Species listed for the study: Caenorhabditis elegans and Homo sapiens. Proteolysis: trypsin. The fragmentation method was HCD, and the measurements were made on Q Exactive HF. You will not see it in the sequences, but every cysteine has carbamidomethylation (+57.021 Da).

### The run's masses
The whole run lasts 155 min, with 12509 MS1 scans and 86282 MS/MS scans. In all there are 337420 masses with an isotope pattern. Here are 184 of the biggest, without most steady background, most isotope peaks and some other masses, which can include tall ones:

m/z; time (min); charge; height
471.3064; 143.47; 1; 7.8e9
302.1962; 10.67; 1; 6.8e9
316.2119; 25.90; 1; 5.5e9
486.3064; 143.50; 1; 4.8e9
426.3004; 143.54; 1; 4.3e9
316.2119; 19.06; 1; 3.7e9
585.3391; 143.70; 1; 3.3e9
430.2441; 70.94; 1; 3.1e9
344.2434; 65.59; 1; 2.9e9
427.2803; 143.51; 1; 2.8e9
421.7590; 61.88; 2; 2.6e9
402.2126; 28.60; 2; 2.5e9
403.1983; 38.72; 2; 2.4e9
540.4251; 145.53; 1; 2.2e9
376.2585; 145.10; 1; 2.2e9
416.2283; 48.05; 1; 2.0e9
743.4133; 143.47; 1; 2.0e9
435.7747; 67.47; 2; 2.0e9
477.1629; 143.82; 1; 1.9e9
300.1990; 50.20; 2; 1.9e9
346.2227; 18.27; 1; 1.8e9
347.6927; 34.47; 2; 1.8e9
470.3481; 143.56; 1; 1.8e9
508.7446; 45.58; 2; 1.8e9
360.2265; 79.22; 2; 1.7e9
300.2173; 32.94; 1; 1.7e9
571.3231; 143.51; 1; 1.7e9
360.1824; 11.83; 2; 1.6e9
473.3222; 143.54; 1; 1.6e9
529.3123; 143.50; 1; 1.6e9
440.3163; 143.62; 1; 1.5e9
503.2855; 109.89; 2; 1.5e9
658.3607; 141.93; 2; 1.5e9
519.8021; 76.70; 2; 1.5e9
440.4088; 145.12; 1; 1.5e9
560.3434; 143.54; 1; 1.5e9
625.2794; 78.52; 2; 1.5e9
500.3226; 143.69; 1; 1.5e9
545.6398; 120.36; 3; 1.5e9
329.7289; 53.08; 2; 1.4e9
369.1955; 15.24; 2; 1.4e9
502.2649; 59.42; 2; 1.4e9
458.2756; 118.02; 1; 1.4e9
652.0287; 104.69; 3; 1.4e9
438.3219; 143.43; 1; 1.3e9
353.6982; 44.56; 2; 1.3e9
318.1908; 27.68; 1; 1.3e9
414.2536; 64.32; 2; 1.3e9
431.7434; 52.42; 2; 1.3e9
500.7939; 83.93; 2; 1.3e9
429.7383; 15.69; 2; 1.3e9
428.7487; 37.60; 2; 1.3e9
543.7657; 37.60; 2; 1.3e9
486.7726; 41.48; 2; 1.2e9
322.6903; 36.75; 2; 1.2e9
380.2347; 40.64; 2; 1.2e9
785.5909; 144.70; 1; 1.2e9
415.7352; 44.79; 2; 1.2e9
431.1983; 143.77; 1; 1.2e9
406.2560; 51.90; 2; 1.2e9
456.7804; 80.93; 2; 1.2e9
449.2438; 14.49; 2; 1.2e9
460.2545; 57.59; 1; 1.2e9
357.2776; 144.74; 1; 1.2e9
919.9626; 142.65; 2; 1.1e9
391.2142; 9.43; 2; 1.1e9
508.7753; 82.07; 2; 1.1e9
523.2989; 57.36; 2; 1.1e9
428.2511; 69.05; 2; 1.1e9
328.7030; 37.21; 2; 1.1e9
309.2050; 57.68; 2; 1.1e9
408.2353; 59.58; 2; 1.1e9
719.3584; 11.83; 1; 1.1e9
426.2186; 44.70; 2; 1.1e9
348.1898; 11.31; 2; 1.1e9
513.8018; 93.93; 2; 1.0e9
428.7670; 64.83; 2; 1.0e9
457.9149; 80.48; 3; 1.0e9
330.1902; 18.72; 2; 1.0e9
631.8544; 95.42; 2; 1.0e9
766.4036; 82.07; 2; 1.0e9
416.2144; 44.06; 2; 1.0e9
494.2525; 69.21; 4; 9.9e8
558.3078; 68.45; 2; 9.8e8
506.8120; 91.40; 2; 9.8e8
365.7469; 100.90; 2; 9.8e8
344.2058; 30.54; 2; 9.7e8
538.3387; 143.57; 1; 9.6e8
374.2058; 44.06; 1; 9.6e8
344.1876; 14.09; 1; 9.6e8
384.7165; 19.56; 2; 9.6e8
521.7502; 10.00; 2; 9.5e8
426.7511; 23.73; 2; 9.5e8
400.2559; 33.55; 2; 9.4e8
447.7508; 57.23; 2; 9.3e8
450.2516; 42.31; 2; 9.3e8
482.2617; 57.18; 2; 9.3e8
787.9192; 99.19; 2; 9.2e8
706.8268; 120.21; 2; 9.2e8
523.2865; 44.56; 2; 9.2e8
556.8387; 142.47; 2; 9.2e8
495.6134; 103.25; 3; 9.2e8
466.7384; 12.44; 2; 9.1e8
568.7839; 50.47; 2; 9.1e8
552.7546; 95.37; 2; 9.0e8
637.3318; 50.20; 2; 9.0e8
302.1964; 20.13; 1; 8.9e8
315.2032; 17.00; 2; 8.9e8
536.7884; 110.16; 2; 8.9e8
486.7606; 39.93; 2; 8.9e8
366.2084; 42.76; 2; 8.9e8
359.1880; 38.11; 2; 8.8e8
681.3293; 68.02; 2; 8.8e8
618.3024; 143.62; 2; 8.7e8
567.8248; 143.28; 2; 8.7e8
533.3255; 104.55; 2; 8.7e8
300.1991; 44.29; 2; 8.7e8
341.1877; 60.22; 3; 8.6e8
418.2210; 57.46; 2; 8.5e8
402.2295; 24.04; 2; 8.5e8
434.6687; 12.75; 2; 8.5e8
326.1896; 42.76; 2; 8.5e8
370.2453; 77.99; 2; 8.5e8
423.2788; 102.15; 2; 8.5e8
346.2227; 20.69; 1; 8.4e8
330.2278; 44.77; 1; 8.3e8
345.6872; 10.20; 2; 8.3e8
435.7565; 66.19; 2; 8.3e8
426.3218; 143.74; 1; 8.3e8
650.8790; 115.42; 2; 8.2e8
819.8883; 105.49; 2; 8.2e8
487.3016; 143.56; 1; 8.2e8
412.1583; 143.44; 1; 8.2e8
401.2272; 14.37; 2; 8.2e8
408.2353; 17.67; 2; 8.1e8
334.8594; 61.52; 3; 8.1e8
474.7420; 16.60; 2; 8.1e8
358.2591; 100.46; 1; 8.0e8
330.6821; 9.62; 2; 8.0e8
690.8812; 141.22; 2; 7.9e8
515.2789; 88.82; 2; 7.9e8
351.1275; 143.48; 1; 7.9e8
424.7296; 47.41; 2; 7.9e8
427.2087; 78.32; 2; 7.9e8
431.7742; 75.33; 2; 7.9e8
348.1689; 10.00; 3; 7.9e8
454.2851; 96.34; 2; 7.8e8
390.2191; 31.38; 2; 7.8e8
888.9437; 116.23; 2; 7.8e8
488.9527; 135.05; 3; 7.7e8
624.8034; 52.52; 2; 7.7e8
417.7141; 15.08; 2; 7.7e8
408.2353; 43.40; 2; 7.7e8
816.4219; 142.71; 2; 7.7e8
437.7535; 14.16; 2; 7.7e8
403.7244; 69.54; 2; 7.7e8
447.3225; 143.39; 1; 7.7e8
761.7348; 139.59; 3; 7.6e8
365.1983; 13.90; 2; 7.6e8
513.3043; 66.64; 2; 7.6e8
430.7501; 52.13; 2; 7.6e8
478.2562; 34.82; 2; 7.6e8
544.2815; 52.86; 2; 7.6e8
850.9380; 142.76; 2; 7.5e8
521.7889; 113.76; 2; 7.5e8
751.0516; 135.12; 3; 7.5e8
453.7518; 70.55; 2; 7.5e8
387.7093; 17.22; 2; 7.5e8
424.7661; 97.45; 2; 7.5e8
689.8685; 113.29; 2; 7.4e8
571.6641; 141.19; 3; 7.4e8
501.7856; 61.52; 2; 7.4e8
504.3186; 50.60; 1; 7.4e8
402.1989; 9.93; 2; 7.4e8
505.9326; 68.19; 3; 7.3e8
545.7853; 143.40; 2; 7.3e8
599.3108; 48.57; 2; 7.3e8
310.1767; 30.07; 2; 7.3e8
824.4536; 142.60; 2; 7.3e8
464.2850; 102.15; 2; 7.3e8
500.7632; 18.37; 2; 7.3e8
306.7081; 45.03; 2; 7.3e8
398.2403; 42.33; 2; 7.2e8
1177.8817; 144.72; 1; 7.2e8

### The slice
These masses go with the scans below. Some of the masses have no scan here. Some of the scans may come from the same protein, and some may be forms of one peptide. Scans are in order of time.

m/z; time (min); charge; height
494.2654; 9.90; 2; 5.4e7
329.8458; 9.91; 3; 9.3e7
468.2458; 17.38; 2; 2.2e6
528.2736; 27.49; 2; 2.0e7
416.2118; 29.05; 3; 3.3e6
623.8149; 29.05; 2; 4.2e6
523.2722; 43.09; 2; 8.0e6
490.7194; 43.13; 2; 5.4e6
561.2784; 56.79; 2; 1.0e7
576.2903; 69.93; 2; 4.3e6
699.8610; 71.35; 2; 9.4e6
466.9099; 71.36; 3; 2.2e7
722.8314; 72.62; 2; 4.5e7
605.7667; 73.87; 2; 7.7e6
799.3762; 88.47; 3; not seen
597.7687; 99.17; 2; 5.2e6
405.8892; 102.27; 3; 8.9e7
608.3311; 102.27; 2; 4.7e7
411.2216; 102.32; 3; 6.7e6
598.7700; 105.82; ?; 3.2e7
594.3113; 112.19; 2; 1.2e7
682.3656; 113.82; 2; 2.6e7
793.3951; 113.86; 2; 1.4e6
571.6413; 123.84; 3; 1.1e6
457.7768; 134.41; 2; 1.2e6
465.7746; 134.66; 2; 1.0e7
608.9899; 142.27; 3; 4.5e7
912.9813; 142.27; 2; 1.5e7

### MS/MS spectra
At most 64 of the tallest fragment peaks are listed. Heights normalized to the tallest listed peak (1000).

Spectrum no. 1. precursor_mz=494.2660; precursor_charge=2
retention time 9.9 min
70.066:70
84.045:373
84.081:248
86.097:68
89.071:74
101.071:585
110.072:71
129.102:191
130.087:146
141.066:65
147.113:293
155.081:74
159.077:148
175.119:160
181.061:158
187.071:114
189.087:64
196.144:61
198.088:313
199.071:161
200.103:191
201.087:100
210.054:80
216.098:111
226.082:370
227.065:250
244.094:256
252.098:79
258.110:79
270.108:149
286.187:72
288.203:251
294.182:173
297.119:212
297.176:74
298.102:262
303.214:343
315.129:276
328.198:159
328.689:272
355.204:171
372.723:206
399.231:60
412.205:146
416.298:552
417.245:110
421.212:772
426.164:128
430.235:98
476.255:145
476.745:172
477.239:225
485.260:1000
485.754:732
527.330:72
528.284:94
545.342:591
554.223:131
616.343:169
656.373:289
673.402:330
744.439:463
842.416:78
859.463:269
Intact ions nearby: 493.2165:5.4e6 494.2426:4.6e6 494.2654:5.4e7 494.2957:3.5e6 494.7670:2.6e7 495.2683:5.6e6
Interpreted peaks:
- y1, 147.113
- y2, 303.214
- y3, 416.298
- y4, 545.342
- y5, 673.402
- y6, 744.439
- y6^2+, 372.723
- y7, 859.463
- y7^2+, 430.235
- b2, 244.094
- b3, 315.129
- b7^2+, 421.212
- y1-H2O, 129.102
- y1-NH3, 130.087
- y2-NH3, 286.187
- y4-H2O, 527.330
- y5-NH3, 656.373
- y5-H2O^2+, 328.198
- y5-NH3^2+, 328.689
- b2-H2O, 226.082
- b2-NH3, 227.065
- b3-H2O, 297.119
- b3-NH3, 298.102
- b4-NH3, 426.164
- b5-H2O, 554.223
- b7-H2O^2+, 412.205
- a1, 101.071
- a2, 216.098
- p-H2O^2+, 485.260
- p-NH3^2+, 485.754
- int(DA-CO), 159.077
- int(DA), 187.071
- int(AQ), 200.103
- int(QE), 258.110
- imm E-H2O, 84.045
- imm K-NH3, 84.081
- imm L/I, 86.097
Putative peptide: QDAQEIRK [99%]
From: Phosphoenolpyruvate carboxykinase [GTP] (pck-2, O02286)

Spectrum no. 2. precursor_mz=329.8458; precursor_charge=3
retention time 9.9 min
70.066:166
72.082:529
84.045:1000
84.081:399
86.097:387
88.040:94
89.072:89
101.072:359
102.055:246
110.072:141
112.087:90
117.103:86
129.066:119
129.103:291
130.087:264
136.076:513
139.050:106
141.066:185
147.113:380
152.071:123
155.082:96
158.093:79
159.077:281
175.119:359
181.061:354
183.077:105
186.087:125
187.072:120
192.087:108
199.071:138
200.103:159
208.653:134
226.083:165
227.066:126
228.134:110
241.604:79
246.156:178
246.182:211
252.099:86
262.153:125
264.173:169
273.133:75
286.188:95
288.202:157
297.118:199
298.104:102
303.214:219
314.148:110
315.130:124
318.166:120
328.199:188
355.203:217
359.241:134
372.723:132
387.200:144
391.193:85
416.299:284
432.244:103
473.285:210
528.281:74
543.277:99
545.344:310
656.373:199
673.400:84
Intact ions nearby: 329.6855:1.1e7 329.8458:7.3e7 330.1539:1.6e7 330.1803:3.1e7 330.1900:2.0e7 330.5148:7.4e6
The same neutral mass as scan 1, at another charge and at about the same time. The peaks in common include scan 1's b3, y1, y2, y3, y4, y5 and y6^2+.
Interpreted peaks:
- y1, 147.113
- y2, 303.214
- y3, 416.299
- y3^2+, 208.653
- y4, 545.344
- y5, 673.400
- y6^2+, 372.723
- b3, 315.130
- y1-H2O, 129.103
- y1-NH3, 130.087
- y2-NH3, 286.188
- y5-NH3, 656.373
- y5-H2O^2+, 328.199
- b2-H2O, 226.083
- b2-NH3, 227.066
- b3-H2O, 297.118
- b3-NH3, 298.104
- a1, 101.072
- imm E-H2O, 84.045
- imm K-NH3, 84.081
- imm L/I, 86.097
- imm D, 88.040
- imm E, 102.055
- imm R-NH3, 112.087
Putative peptide: QDAQEIRK [99%]
From: Phosphoenolpyruvate carboxykinase [GTP] (pck-2, O02286)

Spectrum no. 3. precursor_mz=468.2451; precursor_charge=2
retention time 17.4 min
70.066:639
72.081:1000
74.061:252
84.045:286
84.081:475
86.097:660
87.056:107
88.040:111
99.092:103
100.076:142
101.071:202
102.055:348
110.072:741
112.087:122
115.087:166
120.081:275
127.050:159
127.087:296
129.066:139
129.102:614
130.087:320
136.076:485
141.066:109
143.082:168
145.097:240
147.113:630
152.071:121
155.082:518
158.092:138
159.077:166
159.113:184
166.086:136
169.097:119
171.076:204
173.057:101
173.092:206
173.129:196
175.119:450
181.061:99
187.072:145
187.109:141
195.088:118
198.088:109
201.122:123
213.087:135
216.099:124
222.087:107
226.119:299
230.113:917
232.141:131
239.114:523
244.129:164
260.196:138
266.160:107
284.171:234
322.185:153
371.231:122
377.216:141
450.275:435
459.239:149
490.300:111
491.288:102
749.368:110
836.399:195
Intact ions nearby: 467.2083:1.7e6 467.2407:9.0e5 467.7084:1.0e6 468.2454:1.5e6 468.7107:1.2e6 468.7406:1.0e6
Interpreted peaks:
- y1, 175.119
- y3, 377.216
- y4, 490.300
- b2, 216.099
- y1-NH3, 158.092
- b2-H2O, 198.088
- a1, 101.071
- p-H2O^2+, 459.239
- imm T, 74.061
- imm E-H2O, 84.045
- imm L/I, 86.097
- imm E, 102.055
- imm R-NH3, 112.087
Putative peptide: QSTEITTR [80%]
From: Liprin-alpha (syd-2, Q21049), if the peptide is right

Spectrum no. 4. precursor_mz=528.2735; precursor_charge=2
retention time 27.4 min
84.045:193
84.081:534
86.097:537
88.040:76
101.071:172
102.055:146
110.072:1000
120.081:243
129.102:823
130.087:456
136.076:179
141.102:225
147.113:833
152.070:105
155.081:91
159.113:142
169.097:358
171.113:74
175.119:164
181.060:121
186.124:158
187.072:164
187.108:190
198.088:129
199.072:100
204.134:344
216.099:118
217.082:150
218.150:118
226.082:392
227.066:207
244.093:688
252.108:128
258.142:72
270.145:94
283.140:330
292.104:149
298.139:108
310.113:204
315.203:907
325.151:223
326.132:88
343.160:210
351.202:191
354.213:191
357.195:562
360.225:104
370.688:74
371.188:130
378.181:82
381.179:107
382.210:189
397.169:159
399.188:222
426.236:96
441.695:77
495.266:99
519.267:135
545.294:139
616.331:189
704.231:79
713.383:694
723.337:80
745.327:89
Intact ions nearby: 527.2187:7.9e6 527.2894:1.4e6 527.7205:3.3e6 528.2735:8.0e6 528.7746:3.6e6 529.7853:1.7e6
Interpreted peaks:
- y1, 147.113
- y2, 218.150
- y3, 315.203
- y5, 545.294
- y6, 616.331
- y7, 713.383
- y7^2+, 357.195
- b2, 244.093
- b3, 343.160
- y1-H2O, 129.102
- y1-NH3, 130.087
- y4-H2O, 426.236
- b2-H2O, 226.082
- b2-NH3, 227.066
- b3-H2O, 325.151
- b3-NH3, 326.132
- b7-H2O, 723.337
- a1, 101.071
- a2, 216.099
- p-H2O^2+, 519.267
- int(PA-CO), 141.102
- int(PA), 169.097
- int(PAT), 270.145
- int(EPA), 298.139
- int(PATE), 399.188
- imm E-H2O, 84.045
- imm K-NH3, 84.081
- imm D, 88.040
- imm E, 102.055
Putative peptide: QDVPATEPAK [99%]
From: 26S proteasome non-ATPase regulatory subunit 3 (rpn-3, Q04908)

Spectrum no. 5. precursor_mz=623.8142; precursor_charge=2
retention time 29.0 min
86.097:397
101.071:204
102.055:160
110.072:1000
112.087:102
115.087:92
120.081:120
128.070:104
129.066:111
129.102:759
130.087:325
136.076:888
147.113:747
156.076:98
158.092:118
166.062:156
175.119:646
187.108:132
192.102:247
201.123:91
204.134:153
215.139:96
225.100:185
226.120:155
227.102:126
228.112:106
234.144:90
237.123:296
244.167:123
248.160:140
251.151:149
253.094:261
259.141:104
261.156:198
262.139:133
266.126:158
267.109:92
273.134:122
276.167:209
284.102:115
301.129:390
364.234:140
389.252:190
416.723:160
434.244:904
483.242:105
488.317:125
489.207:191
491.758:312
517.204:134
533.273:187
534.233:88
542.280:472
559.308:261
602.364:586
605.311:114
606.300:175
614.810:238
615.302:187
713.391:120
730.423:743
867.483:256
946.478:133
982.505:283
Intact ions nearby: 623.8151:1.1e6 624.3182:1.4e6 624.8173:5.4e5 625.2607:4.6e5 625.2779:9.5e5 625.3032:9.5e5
Interpreted peaks:
- y1, 175.119
- y2, 276.167
- y3, 389.252
- y4, 488.317
- y5, 602.364
- y6, 730.423
- y7, 867.483
- y7^2+, 434.244
- y8, 982.505
- y8^2+, 491.758
- y9^2+, 542.280
- b4, 517.204
- y1-NH3, 158.092
- y2-NH3, 259.141
- y6-NH3, 713.391
- y8-NH3^2+, 483.242
- y9-H2O^2+, 533.273
- a2, 237.123
- a4, 489.207
- p-H2O^2+, 614.810
- p-NH3^2+, 615.302
- int(LT), 215.139
- int(DH-CO), 225.100
- int(DH), 253.094
- int(HQ), 266.126
- imm L/I, 86.097
- imm Q, 101.071
- imm H, 110.072
- imm R-NH3, 112.087
- imm Y, 136.076
Putative peptide: YTDHQNVLTR [99%]
From: Protein containing ALS2cr12 (ALS2CR12) signature (pals-28, Q17468)

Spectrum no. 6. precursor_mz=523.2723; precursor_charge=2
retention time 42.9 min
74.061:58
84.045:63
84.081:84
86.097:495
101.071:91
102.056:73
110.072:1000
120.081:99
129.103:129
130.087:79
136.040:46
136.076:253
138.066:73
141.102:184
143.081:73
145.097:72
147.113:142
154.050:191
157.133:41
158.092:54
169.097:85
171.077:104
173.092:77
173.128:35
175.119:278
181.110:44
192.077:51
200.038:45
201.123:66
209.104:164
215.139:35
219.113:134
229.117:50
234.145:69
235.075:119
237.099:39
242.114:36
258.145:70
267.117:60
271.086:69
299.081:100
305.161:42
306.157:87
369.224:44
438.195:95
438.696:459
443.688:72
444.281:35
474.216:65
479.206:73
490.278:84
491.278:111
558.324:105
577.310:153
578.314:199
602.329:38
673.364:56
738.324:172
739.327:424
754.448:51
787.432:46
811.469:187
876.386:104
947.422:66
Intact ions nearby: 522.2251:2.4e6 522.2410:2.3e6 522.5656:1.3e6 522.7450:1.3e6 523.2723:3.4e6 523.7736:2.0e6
Interpreted peaks:
- y1, 147.113
- y2, 234.145
- y4, 444.281
- y6, 558.324
- y8, 754.448
- y9, 811.469
- b2, 235.075
- y1-H2O, 129.103
- y1-NH3, 130.087
- b2-CH4SO, 171.077
- imm K-NH3, 84.081
- imm L/I, 86.097
Putative peptide: SM(+15.99)GPVGGPLSK [85%]
From: Phosphoenolpyruvate carboxykinase [GTP] (pck-2, O02286)

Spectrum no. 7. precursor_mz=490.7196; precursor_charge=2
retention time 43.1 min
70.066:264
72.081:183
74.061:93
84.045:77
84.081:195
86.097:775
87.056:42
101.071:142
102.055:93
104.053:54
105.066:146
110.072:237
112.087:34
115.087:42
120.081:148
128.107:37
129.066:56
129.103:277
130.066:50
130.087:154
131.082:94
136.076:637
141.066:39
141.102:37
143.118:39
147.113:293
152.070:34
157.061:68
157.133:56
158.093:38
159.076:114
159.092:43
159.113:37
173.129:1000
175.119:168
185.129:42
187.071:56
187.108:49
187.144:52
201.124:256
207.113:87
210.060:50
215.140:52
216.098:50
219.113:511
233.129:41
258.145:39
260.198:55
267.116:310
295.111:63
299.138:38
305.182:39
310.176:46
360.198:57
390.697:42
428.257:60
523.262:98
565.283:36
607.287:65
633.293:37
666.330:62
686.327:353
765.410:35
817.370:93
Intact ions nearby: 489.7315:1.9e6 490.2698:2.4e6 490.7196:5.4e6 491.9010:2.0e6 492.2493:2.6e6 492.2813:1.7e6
Interpreted peaks:
- y1, 175.119
- y3, 360.198
- y4, 523.262
- y5, 686.327
- y6, 817.370
- b2, 295.111
- y1-NH3, 158.093
- a2, 267.116
- imm Q-NH3, 84.045
- imm Q, 101.071
- imm M, 104.053
- imm R-NH3, 112.087
- imm Y, 136.076
Putative peptide: YMYYQGR [98%]
From: 26S proteasome non-ATPase regulatory subunit 3 (rpn-3, Q04908)

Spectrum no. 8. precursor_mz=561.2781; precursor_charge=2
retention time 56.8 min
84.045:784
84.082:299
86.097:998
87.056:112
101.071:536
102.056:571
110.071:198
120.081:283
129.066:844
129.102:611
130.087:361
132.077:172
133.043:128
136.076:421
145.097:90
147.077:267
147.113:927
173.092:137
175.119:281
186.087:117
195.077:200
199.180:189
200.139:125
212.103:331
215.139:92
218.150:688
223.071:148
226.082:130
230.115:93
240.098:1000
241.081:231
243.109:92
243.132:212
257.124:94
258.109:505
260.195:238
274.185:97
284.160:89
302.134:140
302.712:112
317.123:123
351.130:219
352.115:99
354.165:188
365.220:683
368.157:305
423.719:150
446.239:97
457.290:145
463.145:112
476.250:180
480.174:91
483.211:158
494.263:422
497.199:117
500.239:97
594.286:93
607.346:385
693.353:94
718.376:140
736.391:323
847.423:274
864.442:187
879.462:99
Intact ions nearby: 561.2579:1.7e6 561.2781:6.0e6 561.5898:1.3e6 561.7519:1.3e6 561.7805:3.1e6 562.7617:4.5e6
Interpreted peaks:
- y1, 147.113
- y2, 218.150
- y3, 365.220
- y4, 494.263
- y5, 607.346
- y6, 736.391
- y7, 864.442
- b2, 258.109
- y1-H2O, 129.102
- y1-NH3, 130.087
- y2-H2O, 200.139
- y4-H2O, 476.250
- y6-H2O, 718.376
- y7-NH3, 847.423
- y7-H2O^2+, 423.719
- b2-H2O, 240.098
- b2-NH3, 241.081
- b3-H2O, 368.157
- b4-H2O, 497.199
- a1, 102.056
- a2, 230.115
- int(EL-CO), 215.139
- int(EL), 243.132
- int(QQ), 257.124
- int(QELE), 500.239
- imm E-H2O, 84.045
- imm K-NH3, 84.082
- imm L/I, 86.097
- imm Q, 101.071
- imm F, 120.081
Putative peptide: EQQELEFAK [99%]
From: 26S proteasome non-ATPase regulatory subunit 3 (rpn-3, Q04908)

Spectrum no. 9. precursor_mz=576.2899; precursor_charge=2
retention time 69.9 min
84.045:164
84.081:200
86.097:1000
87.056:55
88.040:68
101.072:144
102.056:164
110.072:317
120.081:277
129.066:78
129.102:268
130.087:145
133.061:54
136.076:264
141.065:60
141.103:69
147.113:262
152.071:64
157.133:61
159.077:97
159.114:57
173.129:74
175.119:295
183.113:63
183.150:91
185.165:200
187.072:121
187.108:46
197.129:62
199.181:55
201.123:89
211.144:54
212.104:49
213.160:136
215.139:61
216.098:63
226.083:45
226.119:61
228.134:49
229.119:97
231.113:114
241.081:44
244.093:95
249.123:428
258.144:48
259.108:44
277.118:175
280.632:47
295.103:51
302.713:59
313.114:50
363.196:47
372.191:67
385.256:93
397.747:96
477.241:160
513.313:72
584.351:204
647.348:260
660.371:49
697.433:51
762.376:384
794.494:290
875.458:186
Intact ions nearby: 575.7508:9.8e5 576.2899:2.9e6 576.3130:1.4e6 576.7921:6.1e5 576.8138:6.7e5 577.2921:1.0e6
Interpreted peaks:
- y1, 175.119
- y3, 363.196
- y4, 477.241
- y6, 647.348
- y7, 762.376
- y8, 875.458
- b2, 277.118
- b2-H2O, 259.108
- b3-H2O, 372.191
- a1, 102.056
- a2, 249.123
- int(DA-CO), 159.077
- int(DA), 187.072
- int(ID-CO), 201.123
- int(ID), 229.119
- imm E-H2O, 84.045
- imm L/I, 86.097
- imm N, 87.056
- imm D, 88.040
- imm F, 120.081
Putative peptide: EFIDAVNSTR [99%]
From: Protein containing ALS2cr12 (ALS2CR12) signature (pals-28, Q17468)

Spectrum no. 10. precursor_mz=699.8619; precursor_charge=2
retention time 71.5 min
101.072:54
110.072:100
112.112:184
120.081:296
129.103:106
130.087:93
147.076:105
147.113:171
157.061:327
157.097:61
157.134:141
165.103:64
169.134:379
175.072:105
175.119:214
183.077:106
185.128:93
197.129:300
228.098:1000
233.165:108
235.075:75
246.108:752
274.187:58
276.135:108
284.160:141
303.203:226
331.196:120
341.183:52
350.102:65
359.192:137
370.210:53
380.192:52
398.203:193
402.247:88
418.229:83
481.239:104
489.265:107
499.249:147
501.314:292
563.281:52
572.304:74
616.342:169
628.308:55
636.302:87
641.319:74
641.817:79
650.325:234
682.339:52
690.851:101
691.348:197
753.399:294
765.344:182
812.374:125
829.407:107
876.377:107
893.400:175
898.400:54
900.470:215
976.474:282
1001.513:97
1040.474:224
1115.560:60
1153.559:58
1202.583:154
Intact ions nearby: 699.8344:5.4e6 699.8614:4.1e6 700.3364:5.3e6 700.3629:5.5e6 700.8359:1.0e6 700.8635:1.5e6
Interpreted peaks:
- y1, 175.119
- y6, 753.399
- y7, 900.470
- b3, 370.210
- b4, 499.249
- y9-NH3^2+, 563.281
- b4-H2O, 481.239
- b5-H2O, 628.308
- a1, 101.072
- p-H2O^2+, 690.851
- p-NH3^2+, 691.348
- imm H, 110.072
- imm F, 120.081
Putative peptide: QQLEFEAQHIR [90%]
From: Adenomatous polyposis coli protein 2 (APC2, O95996, Homo sapiens)
Probable second peptide in the scan: SSALFQEM(+15.99)ADGVK [z=2] - y1 147.113, b2 175.072, b3 246.108, y3 303.203, b4 359.192, y4 418.229, y5 489.265, y6 636.302, y7 765.344, y8 893.400, y9 1040.474, y10 1153.559

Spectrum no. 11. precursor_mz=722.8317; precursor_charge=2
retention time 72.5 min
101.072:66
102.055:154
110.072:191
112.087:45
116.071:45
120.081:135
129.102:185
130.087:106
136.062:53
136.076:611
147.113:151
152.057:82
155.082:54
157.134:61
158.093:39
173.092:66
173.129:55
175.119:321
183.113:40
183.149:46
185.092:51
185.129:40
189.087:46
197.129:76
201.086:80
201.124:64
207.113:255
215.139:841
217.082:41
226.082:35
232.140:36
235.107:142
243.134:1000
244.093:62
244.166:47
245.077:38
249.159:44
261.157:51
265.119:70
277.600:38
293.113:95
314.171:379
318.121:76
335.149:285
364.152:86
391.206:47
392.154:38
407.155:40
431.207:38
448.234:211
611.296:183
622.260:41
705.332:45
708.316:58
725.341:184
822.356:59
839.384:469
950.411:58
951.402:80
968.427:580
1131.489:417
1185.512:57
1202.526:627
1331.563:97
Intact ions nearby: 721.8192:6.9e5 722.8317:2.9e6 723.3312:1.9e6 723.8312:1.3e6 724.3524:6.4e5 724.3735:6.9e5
Interpreted peaks:
- y1, 175.119
- y2, 335.149
- y3, 448.234
- y4, 611.296
- y5, 725.341
- y6, 839.384
- y7, 968.427
- y8, 1131.489
- y9, 1202.526
- y10, 1331.563
- b2, 243.134
- b3, 314.171
- y1-NH3, 158.093
- y2-NH3, 318.121
- y3-NH3, 431.207
- y5-NH3, 708.316
- y6-NH3, 822.356
- y7-H2O, 950.411
- y7-NH3, 951.402
- a2, 215.139
- int(EA-CO), 173.092
- int(EA), 201.086
- int(AY-CO), 207.113
- int(EN-H2O), 226.082
- int(AY), 235.107
- int(EN), 244.093
- int(YE-CO), 265.119
- int(YE), 293.113
- int(EAY), 364.152
- int(NNY), 392.154
- int(YEN), 407.155
- imm E, 102.055
- imm R-NH3, 112.087
- imm Y, 136.076
Putative peptide: LEAYENNYICR [99%]
From: Phosphoenolpyruvate carboxykinase [GTP] (pck-2, O02286)

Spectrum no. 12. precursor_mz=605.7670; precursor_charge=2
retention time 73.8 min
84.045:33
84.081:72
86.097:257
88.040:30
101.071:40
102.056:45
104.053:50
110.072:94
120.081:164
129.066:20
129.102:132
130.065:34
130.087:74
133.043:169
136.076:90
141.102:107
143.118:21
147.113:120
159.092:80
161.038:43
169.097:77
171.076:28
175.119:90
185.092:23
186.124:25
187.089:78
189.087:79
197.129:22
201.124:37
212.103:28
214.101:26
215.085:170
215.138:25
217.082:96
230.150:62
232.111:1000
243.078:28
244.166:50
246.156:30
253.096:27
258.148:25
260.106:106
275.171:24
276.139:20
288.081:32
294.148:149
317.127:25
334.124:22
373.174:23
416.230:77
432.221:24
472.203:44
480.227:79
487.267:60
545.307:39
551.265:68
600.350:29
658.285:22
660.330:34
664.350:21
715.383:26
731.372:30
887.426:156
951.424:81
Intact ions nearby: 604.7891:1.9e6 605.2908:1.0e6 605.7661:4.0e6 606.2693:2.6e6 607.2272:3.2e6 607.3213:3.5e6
Interpreted peaks:
- y1, 147.113
- y2, 294.148
- y3, 480.227
- y4, 551.265
- y5, 664.350
- y8, 951.424
- b2, 260.106
- b3, 317.127
- y1-H2O, 129.102
- y1-NH3, 130.087
- y2-CH4SO, 230.150
- y2-H2O, 276.139
- y3-CH4SO, 416.230
- y4-CH4SO, 487.267
- y5-CH4SO, 600.350
- y6-CH4SO, 715.383
- y8-CH4SO, 887.426
- a1, 133.043
- a2, 232.111
- int(GDD), 288.081
- int(WM(+15.99)), 334.124
- imm K-NH3, 84.081
- imm L/I, 86.097
- imm D, 88.040
- imm M, 104.053
- imm W, 159.092
Putative peptide: CVGDDIAWM(+15.99)K [99%]
From: Phosphoenolpyruvate carboxykinase [GTP] (pck-2, O02286)

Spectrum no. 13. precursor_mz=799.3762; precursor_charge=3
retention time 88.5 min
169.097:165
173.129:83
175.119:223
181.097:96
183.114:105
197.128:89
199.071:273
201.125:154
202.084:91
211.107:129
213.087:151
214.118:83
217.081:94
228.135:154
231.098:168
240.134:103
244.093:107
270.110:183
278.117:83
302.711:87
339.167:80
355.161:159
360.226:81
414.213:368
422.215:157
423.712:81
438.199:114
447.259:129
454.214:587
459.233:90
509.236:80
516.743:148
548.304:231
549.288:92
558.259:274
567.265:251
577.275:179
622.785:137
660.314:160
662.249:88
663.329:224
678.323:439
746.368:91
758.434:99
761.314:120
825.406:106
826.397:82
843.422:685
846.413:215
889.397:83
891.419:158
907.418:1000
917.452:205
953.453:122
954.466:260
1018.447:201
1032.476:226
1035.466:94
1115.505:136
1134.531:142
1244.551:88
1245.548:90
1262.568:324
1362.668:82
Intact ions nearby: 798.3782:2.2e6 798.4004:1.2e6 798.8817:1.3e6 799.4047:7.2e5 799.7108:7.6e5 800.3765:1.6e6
Interpreted peaks:
- y3, 360.226
- y4, 447.259
- y5, 548.304
- y6, 663.329
- y8, 907.418
- y8^2+, 454.214
- y9, 1035.466
- y10, 1134.531
- b3, 414.213
- b4, 577.275
- b5, 678.323
- b7, 846.413
- b7^2+, 423.712
- b8, 917.452
- b8^2+, 459.233
- b9, 1032.476
- b9^2+, 516.743
- b10^2+, 567.265
- b11, 1262.568
- y7-CH4SO, 746.368
- y8-CH4SO, 843.422
- y8-H2O, 889.397
- y8-CH4SO^2+, 422.215
- y9-NH3, 1018.447
- y9-H2O^2+, 509.236
- b5-H2O, 660.314
- b10-H2O, 1115.505
- b10-H2O^2+, 558.259
- b11-H2O, 1244.551
- b11-H2O^2+, 622.785
- int(PA), 169.097
- int(DT-H2O), 199.071
- int(SN), 202.084
- int(TE-H2O), 213.087
- int(NV), 214.118
- int(DT), 217.081
- int(VQ), 228.135
- int(TE), 231.098
- int(PAA), 240.134
- int(PAAD), 355.161
- int(PM(+15.99)DTSN), 662.249
- b11-H2O iso1, 1245.548
Putative peptide: YLHYTPAADTEVQPM(+15.99)DTSNVK [99%]
From: 26S proteasome non-ATPase regulatory subunit 3 (rpn-3, Q04908)

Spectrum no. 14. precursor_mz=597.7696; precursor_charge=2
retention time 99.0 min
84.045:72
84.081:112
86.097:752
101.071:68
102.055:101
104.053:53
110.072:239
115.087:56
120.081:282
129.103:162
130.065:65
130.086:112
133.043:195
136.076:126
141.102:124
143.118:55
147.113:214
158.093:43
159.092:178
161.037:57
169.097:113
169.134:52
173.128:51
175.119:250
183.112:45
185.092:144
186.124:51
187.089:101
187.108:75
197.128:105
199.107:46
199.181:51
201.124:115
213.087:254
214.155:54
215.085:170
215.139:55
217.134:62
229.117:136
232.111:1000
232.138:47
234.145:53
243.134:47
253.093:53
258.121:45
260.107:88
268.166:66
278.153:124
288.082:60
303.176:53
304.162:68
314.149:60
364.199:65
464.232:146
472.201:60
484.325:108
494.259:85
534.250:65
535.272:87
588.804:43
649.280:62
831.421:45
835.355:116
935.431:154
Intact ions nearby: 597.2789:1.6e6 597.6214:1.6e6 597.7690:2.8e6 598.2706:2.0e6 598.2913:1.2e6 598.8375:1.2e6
Relative to scan 12, this peptide measures about 15.99 Da lighter. Recurring here: that scan's b2 and y1. Shifted by that mass: scan 12's y2 to 278.153, y3 to 464.232, y4 to 535.272, y8 to 935.431.
Interpreted peaks:
- y1, 147.113
- y2, 278.153
- y3, 464.232
- y4, 535.272
- y8, 935.431
- b2, 260.107
- y1-H2O, 129.103
- y1-NH3, 130.086
- a1, 133.043
- a2, 232.111
- int(GDD), 288.082
- imm K-NH3, 84.081
- imm L/I, 86.097
- imm M, 104.053
- imm W, 159.092
Putative peptide: CVGDDIAWMK [99%]
From: Phosphoenolpyruvate carboxykinase [GTP] (pck-2, O02286)

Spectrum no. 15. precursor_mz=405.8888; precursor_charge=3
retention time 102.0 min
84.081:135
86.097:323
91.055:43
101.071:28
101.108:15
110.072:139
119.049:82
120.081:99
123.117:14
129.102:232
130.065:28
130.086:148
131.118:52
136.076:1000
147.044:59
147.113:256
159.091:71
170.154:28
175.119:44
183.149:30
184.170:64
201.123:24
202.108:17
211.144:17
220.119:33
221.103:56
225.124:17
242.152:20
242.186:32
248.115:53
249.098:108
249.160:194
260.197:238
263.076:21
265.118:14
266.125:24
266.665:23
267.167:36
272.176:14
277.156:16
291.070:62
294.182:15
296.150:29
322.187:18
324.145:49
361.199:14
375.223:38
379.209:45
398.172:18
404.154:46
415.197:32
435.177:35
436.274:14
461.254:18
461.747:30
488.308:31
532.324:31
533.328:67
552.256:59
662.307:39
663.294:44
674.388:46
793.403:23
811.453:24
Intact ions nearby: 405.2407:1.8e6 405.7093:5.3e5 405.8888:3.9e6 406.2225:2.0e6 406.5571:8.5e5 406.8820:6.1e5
Interpreted peaks:
- y1, 147.113
- y2, 260.197
- y3, 375.223
- y4, 488.308
- y5, 674.388
- y6, 811.453
- b2, 277.156
- y1-H2O, 129.102
- y1-NH3, 130.086
- y2-H2O, 242.186
- y7-H2O^2+, 461.254
- y7-NH3^2+, 461.747
- a2, 249.160
- int(LQ), 242.152
- int(QH), 266.125
- int(HW-CO), 296.150
- int(HW), 324.145
- int(LQH), 379.209
- int(WLD), 415.197
- int(HWLD), 552.256
- imm K-NH3, 84.081
- imm L/I, 86.097
- imm Q, 101.071
- imm K, 101.108
- imm H, 110.072
- imm Y, 136.076
- imm W, 159.091
Putative peptide: YLQHWLDLK [99%]
From: Phosphoenolpyruvate carboxykinase [GTP] (pck-2, O02286)

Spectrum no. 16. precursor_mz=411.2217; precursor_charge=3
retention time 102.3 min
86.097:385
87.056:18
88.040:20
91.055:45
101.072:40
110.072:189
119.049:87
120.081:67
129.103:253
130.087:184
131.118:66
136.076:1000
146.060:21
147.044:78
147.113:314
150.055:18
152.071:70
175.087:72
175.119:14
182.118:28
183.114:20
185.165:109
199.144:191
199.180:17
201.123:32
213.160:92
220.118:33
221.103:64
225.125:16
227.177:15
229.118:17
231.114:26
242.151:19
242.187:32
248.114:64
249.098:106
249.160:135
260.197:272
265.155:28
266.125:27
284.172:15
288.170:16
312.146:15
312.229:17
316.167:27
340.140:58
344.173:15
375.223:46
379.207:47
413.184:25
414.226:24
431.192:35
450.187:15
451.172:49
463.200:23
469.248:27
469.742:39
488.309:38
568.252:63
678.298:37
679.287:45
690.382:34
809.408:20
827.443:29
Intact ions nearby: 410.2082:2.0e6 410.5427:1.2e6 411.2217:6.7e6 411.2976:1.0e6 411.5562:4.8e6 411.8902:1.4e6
Relative to scan 15, the neutral mass is about 16.00 Da heavier. Shared peaks include that scan's y1, y2, y3 and y4. Moved by the same mass: that scan's y5 to 690.382, y6 to 827.443.
Interpreted peaks:
- y1, 147.113
- y2, 260.197
- y3, 375.223
- y4, 488.309
- y5, 690.382
- y6, 827.443
- y6^2+, 414.226
- y1-H2O, 129.103
- y1-NH3, 130.087
- y2-H2O, 242.187
- y7-H2O^2+, 469.248
- y7-NH3^2+, 469.742
- a2, 249.160
- int(LD-CO), 201.123
- int(LD), 229.118
- int(LQ), 242.151
- int(QH), 266.125
- int(W(+15.99)L-CO), 288.170
- int(HW(+15.99)-CO), 312.146
- int(W(+15.99)L), 316.167
- int(HW(+15.99)), 340.140
- int(LQH), 379.207
- int(W(+15.99)LD), 431.192
- int(HW(+15.99)LD), 568.252
- imm L/I, 86.097
- imm D, 88.040
- imm Q, 101.072
- imm H, 110.072
- imm Y, 136.076
Putative peptide: YLQHW(+15.99)LDLK [75%]
From: Phosphoenolpyruvate carboxykinase [GTP] (pck-2, O02286), if the peptide is right

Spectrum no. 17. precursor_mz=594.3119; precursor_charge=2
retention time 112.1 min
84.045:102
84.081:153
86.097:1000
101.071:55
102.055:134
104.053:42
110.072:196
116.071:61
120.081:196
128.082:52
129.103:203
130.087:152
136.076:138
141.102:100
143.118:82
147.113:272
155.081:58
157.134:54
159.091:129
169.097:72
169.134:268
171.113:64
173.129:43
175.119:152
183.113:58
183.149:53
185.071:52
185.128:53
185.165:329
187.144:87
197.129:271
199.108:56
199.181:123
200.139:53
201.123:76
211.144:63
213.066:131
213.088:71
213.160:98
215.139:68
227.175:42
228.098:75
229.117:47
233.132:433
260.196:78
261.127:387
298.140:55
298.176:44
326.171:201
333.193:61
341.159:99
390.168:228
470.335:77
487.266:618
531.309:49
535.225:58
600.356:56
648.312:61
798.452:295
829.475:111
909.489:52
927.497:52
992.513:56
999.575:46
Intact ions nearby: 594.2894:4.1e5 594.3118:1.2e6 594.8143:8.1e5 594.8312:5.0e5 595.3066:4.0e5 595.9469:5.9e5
Interpreted peaks:
- y1, 147.113
- y2, 333.193
- y4, 487.266
- y5, 600.356
- y7, 798.452
- y8, 927.497
- b2, 261.127
- b3, 390.168
- y1-H2O, 129.103
- y1-NH3, 130.087
- y8-H2O, 909.489
- b2-CH4SO, 197.129
- b3-CH4SO, 326.171
- a2, 233.132
- int(PG), 155.081
- int(PT-CO), 171.113
- int(LP-CO), 183.149
- int(TL-CO), 187.144
- int(PT), 199.108
- int(LP), 211.144
- int(TL), 215.139
- int(PGW), 341.159
- imm E-H2O, 84.045
- imm K-NH3, 84.081
- imm L/I, 86.097
- imm E, 102.055
- imm M, 104.053
- imm W, 159.091
Putative peptide: M(+15.99)LEPTLPGWK [99%]
From: Phosphoenolpyruvate carboxykinase [GTP] (pck-2, O02286)

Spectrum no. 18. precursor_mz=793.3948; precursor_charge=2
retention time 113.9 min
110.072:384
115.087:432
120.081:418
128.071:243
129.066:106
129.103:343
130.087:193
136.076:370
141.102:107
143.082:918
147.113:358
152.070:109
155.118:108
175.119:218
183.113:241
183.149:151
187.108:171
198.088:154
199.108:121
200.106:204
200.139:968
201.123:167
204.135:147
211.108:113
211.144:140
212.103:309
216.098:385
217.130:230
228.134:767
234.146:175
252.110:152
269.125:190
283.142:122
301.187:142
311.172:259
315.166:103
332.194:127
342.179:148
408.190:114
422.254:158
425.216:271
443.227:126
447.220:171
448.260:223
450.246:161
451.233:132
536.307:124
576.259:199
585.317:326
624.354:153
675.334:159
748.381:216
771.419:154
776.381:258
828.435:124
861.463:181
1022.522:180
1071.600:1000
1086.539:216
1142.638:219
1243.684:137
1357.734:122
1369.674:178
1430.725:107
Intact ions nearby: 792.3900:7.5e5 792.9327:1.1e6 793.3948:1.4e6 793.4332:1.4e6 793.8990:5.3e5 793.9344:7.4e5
Interpreted peaks: nothing assigned
Putative peptide: unassigned

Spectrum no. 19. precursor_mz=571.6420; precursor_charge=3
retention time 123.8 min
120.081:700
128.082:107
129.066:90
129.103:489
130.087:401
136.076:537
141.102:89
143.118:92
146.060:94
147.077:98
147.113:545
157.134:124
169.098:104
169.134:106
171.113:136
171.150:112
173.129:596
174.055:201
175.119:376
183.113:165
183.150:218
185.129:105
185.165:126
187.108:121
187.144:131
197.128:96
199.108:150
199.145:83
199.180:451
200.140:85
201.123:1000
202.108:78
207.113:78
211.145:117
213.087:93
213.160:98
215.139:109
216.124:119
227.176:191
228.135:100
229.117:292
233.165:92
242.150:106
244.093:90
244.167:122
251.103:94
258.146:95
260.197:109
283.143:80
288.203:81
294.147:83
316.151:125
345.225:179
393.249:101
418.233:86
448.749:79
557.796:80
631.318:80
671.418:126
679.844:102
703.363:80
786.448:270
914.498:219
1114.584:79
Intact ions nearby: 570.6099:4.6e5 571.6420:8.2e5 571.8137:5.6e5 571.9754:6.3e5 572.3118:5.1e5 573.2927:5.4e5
Interpreted peaks:
- y1, 147.113
- y3, 393.249
- y3^2+, 197.128
- y9, 1114.584
- y9^2+, 557.796
- y10^2+, 631.318
- y11^2+, 679.844
- b2, 227.176
- y1-H2O, 129.103
- y1-NH3, 130.087
- a2, 199.180
- imm F, 120.081
Putative peptide: ILQPM(+15.99)HEQLVDFVK [90%]
From: RAP domain-containing protein (C54G4.9, Q18854)

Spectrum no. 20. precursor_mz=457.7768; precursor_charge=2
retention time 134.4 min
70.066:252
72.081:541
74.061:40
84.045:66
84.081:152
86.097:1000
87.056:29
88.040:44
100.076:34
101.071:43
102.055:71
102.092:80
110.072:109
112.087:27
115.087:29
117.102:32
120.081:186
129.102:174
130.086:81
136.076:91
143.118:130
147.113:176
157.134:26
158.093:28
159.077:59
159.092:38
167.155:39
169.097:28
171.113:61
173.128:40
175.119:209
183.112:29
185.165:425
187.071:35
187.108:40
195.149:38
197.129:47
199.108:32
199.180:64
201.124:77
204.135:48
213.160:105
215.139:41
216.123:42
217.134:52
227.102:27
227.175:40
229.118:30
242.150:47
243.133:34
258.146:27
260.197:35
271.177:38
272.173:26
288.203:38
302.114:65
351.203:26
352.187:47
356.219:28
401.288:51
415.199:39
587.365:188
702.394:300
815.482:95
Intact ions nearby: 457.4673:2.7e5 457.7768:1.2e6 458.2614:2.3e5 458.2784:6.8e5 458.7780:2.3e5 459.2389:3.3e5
Interpreted peaks:
- y1, 175.119
- y2, 288.203
- y3, 401.288
- y4, 587.365
- y5, 702.394
- y6, 815.482
- b2, 213.160
- y1-NH3, 158.093
- y2-NH3, 271.177
- b2-H2O, 195.149
- a2, 185.165
- int(II-CO), 199.180
- int(ID-CO), 201.124
- int(II), 227.175
- int(ID), 229.118
- int(DW), 302.114
- int(IDW), 415.199
- imm V, 72.081
- imm L/I, 86.097
- imm D, 88.040
- imm R-NH3, 112.087
- imm W, 159.092
Putative peptide: VIDWIIR [50%] / VLDWILR [50%]
Mass alone cannot separate the I and L versions.
From: Phosphoenolpyruvate carboxykinase [GTP] (pck-2, O02286)

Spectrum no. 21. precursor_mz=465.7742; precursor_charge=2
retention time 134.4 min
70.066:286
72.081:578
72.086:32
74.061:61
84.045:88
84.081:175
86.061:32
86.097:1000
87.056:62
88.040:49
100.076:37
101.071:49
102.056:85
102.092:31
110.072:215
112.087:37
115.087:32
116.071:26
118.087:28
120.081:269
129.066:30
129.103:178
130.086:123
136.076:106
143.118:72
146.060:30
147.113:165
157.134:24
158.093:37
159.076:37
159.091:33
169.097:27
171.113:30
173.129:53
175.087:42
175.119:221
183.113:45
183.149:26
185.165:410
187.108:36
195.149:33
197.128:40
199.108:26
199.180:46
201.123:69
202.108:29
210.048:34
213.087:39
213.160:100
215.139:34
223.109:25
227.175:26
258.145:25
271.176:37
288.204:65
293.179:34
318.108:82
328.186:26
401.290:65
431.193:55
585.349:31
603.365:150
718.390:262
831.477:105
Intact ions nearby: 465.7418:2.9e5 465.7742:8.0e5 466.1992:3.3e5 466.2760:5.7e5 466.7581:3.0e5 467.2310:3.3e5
Interpreted peaks:
- y1, 175.119
- y2, 288.204
- y3, 401.290
- y4, 603.365
- y5, 718.390
- y6, 831.477
- b2, 213.160
- b3, 328.186
- y1-NH3, 158.093
- y2-NH3, 271.176
- y4-H2O, 585.349
- b2-H2O, 195.149
- a2, 185.165
- int(II-CO), 199.180
- int(II), 227.175
- int(DW(+15.99)), 318.108
- int(IDW(+15.99)), 431.193
- imm V, 72.081
- imm L/I, 86.097
- imm D, 88.040
- imm R-NH3, 112.087
- imm W, 159.091
Putative peptide: VIDW(+15.99)IIR [65%] / VLDW(+15.99)ILR [20%]
Mass alone cannot separate the I and L versions.
From: Phosphoenolpyruvate carboxykinase [GTP] (pck-2, O02286)

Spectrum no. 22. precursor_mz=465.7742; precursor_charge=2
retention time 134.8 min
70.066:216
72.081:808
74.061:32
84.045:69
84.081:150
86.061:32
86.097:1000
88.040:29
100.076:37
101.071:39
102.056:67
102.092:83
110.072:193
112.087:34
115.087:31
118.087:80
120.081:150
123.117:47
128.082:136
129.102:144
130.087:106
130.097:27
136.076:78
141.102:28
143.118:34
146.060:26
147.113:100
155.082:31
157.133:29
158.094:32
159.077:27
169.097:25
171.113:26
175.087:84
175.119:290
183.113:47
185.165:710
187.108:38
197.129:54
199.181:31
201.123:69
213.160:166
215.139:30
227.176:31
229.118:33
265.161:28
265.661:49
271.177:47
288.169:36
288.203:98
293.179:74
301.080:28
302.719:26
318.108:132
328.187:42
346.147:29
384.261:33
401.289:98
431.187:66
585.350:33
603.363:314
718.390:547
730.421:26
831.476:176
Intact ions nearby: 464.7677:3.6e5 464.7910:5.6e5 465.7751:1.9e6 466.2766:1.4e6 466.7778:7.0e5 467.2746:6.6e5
Interpreted peaks:
- y1, 175.119
- y2, 288.203
- y3, 401.289
- y4, 603.363
- y5, 718.390
- y6, 831.476
- b2, 213.160
- b3, 328.187
- y1-NH3, 158.094
- y2-NH3, 271.177
- y3-NH3, 384.261
- y4-H2O, 585.350
- a2, 185.165
- int(II-CO), 199.181
- int(ID-CO), 201.123
- int(II), 227.176
- int(ID), 229.118
- int(DW(+15.99)), 318.108
- imm V, 72.081
- imm L/I, 86.097
- imm D, 88.040
- imm R-NH3, 112.087
Putative peptide: VIDW(+15.99)IIR [65%] / VLDW(+15.99)ILR [20%]
Mass alone cannot separate the I and L versions.
From: Phosphoenolpyruvate carboxykinase [GTP] (pck-2, O02286)

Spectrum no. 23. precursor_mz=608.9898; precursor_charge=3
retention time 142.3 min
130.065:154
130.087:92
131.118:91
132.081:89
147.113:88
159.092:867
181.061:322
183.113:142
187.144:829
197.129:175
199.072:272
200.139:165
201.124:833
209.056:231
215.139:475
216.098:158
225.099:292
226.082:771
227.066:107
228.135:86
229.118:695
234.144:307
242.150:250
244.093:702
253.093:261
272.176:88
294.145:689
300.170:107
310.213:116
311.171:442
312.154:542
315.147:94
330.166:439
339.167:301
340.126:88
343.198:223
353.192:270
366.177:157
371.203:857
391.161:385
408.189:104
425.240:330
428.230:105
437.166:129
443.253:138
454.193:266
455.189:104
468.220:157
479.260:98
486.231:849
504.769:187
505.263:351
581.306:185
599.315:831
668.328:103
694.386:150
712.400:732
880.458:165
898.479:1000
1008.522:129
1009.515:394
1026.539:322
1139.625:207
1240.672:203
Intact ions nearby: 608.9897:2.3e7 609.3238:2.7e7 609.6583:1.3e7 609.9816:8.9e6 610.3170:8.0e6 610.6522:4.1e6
Interpreted peaks:
- y1, 147.113
- y2, 234.144
- y3, 371.203
- y4, 486.231
- y5, 599.315
- y6, 712.400
- y7, 898.479
- y8, 1026.539
- y9, 1139.625
- y10, 1240.672
- b2, 244.093
- y1-NH3, 130.087
- y3-H2O, 353.192
- y4-H2O, 468.220
- y5-H2O, 581.306
- y6-H2O, 694.386
- y8-H2O, 1008.522
- y8-NH3, 1009.515
- y8-H2O^2+, 504.769
- y8-NH3^2+, 505.263
- b2-H2O, 226.082
- b2-NH3, 227.066
- b3-H2O, 339.167
- b4-H2O, 454.193
- b6-H2O, 668.328
- a2, 216.098
- int(IT-CO), 187.144
- int(IT-H2O), 197.129
- int(NI-CO), 200.139
- int(ID-CO), 201.124
- int(IT), 215.139
- int(HS), 225.099
- int(NI), 228.135
- int(ID), 229.118
- int(LQ), 242.150
- int(DH), 253.093
- int(WL-CO), 272.176
- int(WL), 300.170
- int(DIT-H2O), 312.154
- int(QW), 315.147
- int(DIT), 330.166
- int(DHS), 340.126
- int(TLQ), 343.198
- int(IDH), 366.177
- int(LQW), 428.230
- int(IDIT), 443.253
- int(LIDH), 479.260
- imm W, 159.092
Putative peptide: ENIDITLQWLIDHSK [99%]
From: ADP-ribosylation factor-like protein 8B (arl-8, G5EDC6)

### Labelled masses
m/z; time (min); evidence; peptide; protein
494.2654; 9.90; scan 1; QDAQEIRK; pck-2
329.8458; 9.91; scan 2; QDAQEIRK; pck-2
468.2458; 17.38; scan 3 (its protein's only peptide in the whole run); QSTEITTR (uncertain); syd-2, if the peptide is right (rests on one peptide)
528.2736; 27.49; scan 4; QDVPATEPAK; rpn-3
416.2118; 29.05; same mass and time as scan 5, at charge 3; YTDHQNVLTR; pals-28
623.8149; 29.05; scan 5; YTDHQNVLTR; pals-28
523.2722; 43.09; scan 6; SM(+15.99)GPVGGPLSK; pck-2
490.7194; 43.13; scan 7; YMYYQGR; rpn-3
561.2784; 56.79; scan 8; EQQELEFAK; rpn-3
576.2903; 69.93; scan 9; EFIDAVNSTR; pals-28
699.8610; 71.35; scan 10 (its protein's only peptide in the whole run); QQLEFEAQHIR; APC2 (rests on one peptide)
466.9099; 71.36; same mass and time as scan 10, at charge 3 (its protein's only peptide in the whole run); QQLEFEAQHIR; APC2 (rests on one peptide)
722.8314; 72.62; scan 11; LEAYENNYICR; pck-2
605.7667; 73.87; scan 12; CVGDDIAWM(+15.99)K; pck-2
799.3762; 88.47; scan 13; YLHYTPAADTEVQPM(+15.99)DTSNVK; rpn-3
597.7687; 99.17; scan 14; CVGDDIAWMK; pck-2
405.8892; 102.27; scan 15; YLQHWLDLK; pck-2
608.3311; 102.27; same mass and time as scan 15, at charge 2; YLQHWLDLK; pck-2
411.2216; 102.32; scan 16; YLQHW(+15.99)LDLK (uncertain); pck-2, if the peptide is right
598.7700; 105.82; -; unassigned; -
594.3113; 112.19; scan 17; M(+15.99)LEPTLPGWK; pck-2
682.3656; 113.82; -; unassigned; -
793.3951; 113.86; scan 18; unassigned; -
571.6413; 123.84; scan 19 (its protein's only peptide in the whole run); ILQPM(+15.99)HEQLVDFVK; C54G4.9 (rests on one peptide)
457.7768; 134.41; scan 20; VIDWIIR (I or L uncertain); pck-2
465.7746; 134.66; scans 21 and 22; VIDW(+15.99)IIR (I or L uncertain); pck-2
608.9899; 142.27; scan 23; ENIDITLQWLIDHSK; arl-8
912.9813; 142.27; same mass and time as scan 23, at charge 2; ENIDITLQWLIDHSK; arl-8

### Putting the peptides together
- Scans 1, 2, 6, 11, 12, 14, 15, 17, 20, 21 and 22: 7 peptides of Phosphoenolpyruvate carboxykinase [GTP] (pck-2, O02286). These scans cover residues 99-109, 176-186, 326-335, 338-347, 525-533, 567-573 and 619-626 of its 654 residues. Scan 16 may belong here too.
- Scans 4, 7, 8 and 13: 4 peptides of 26S proteasome non-ATPase regulatory subunit 3 (rpn-3, Q04908). These scans cover residues 20-29, 94-114, 256-262 and 486-494 of its 504 residues.
- Scans 5 and 9: 2 peptides of Protein containing ALS2cr12 (ALS2CR12) signature (pals-28, Q17468). These scans cover residues 123-132 and 235-244 of its 420 residues.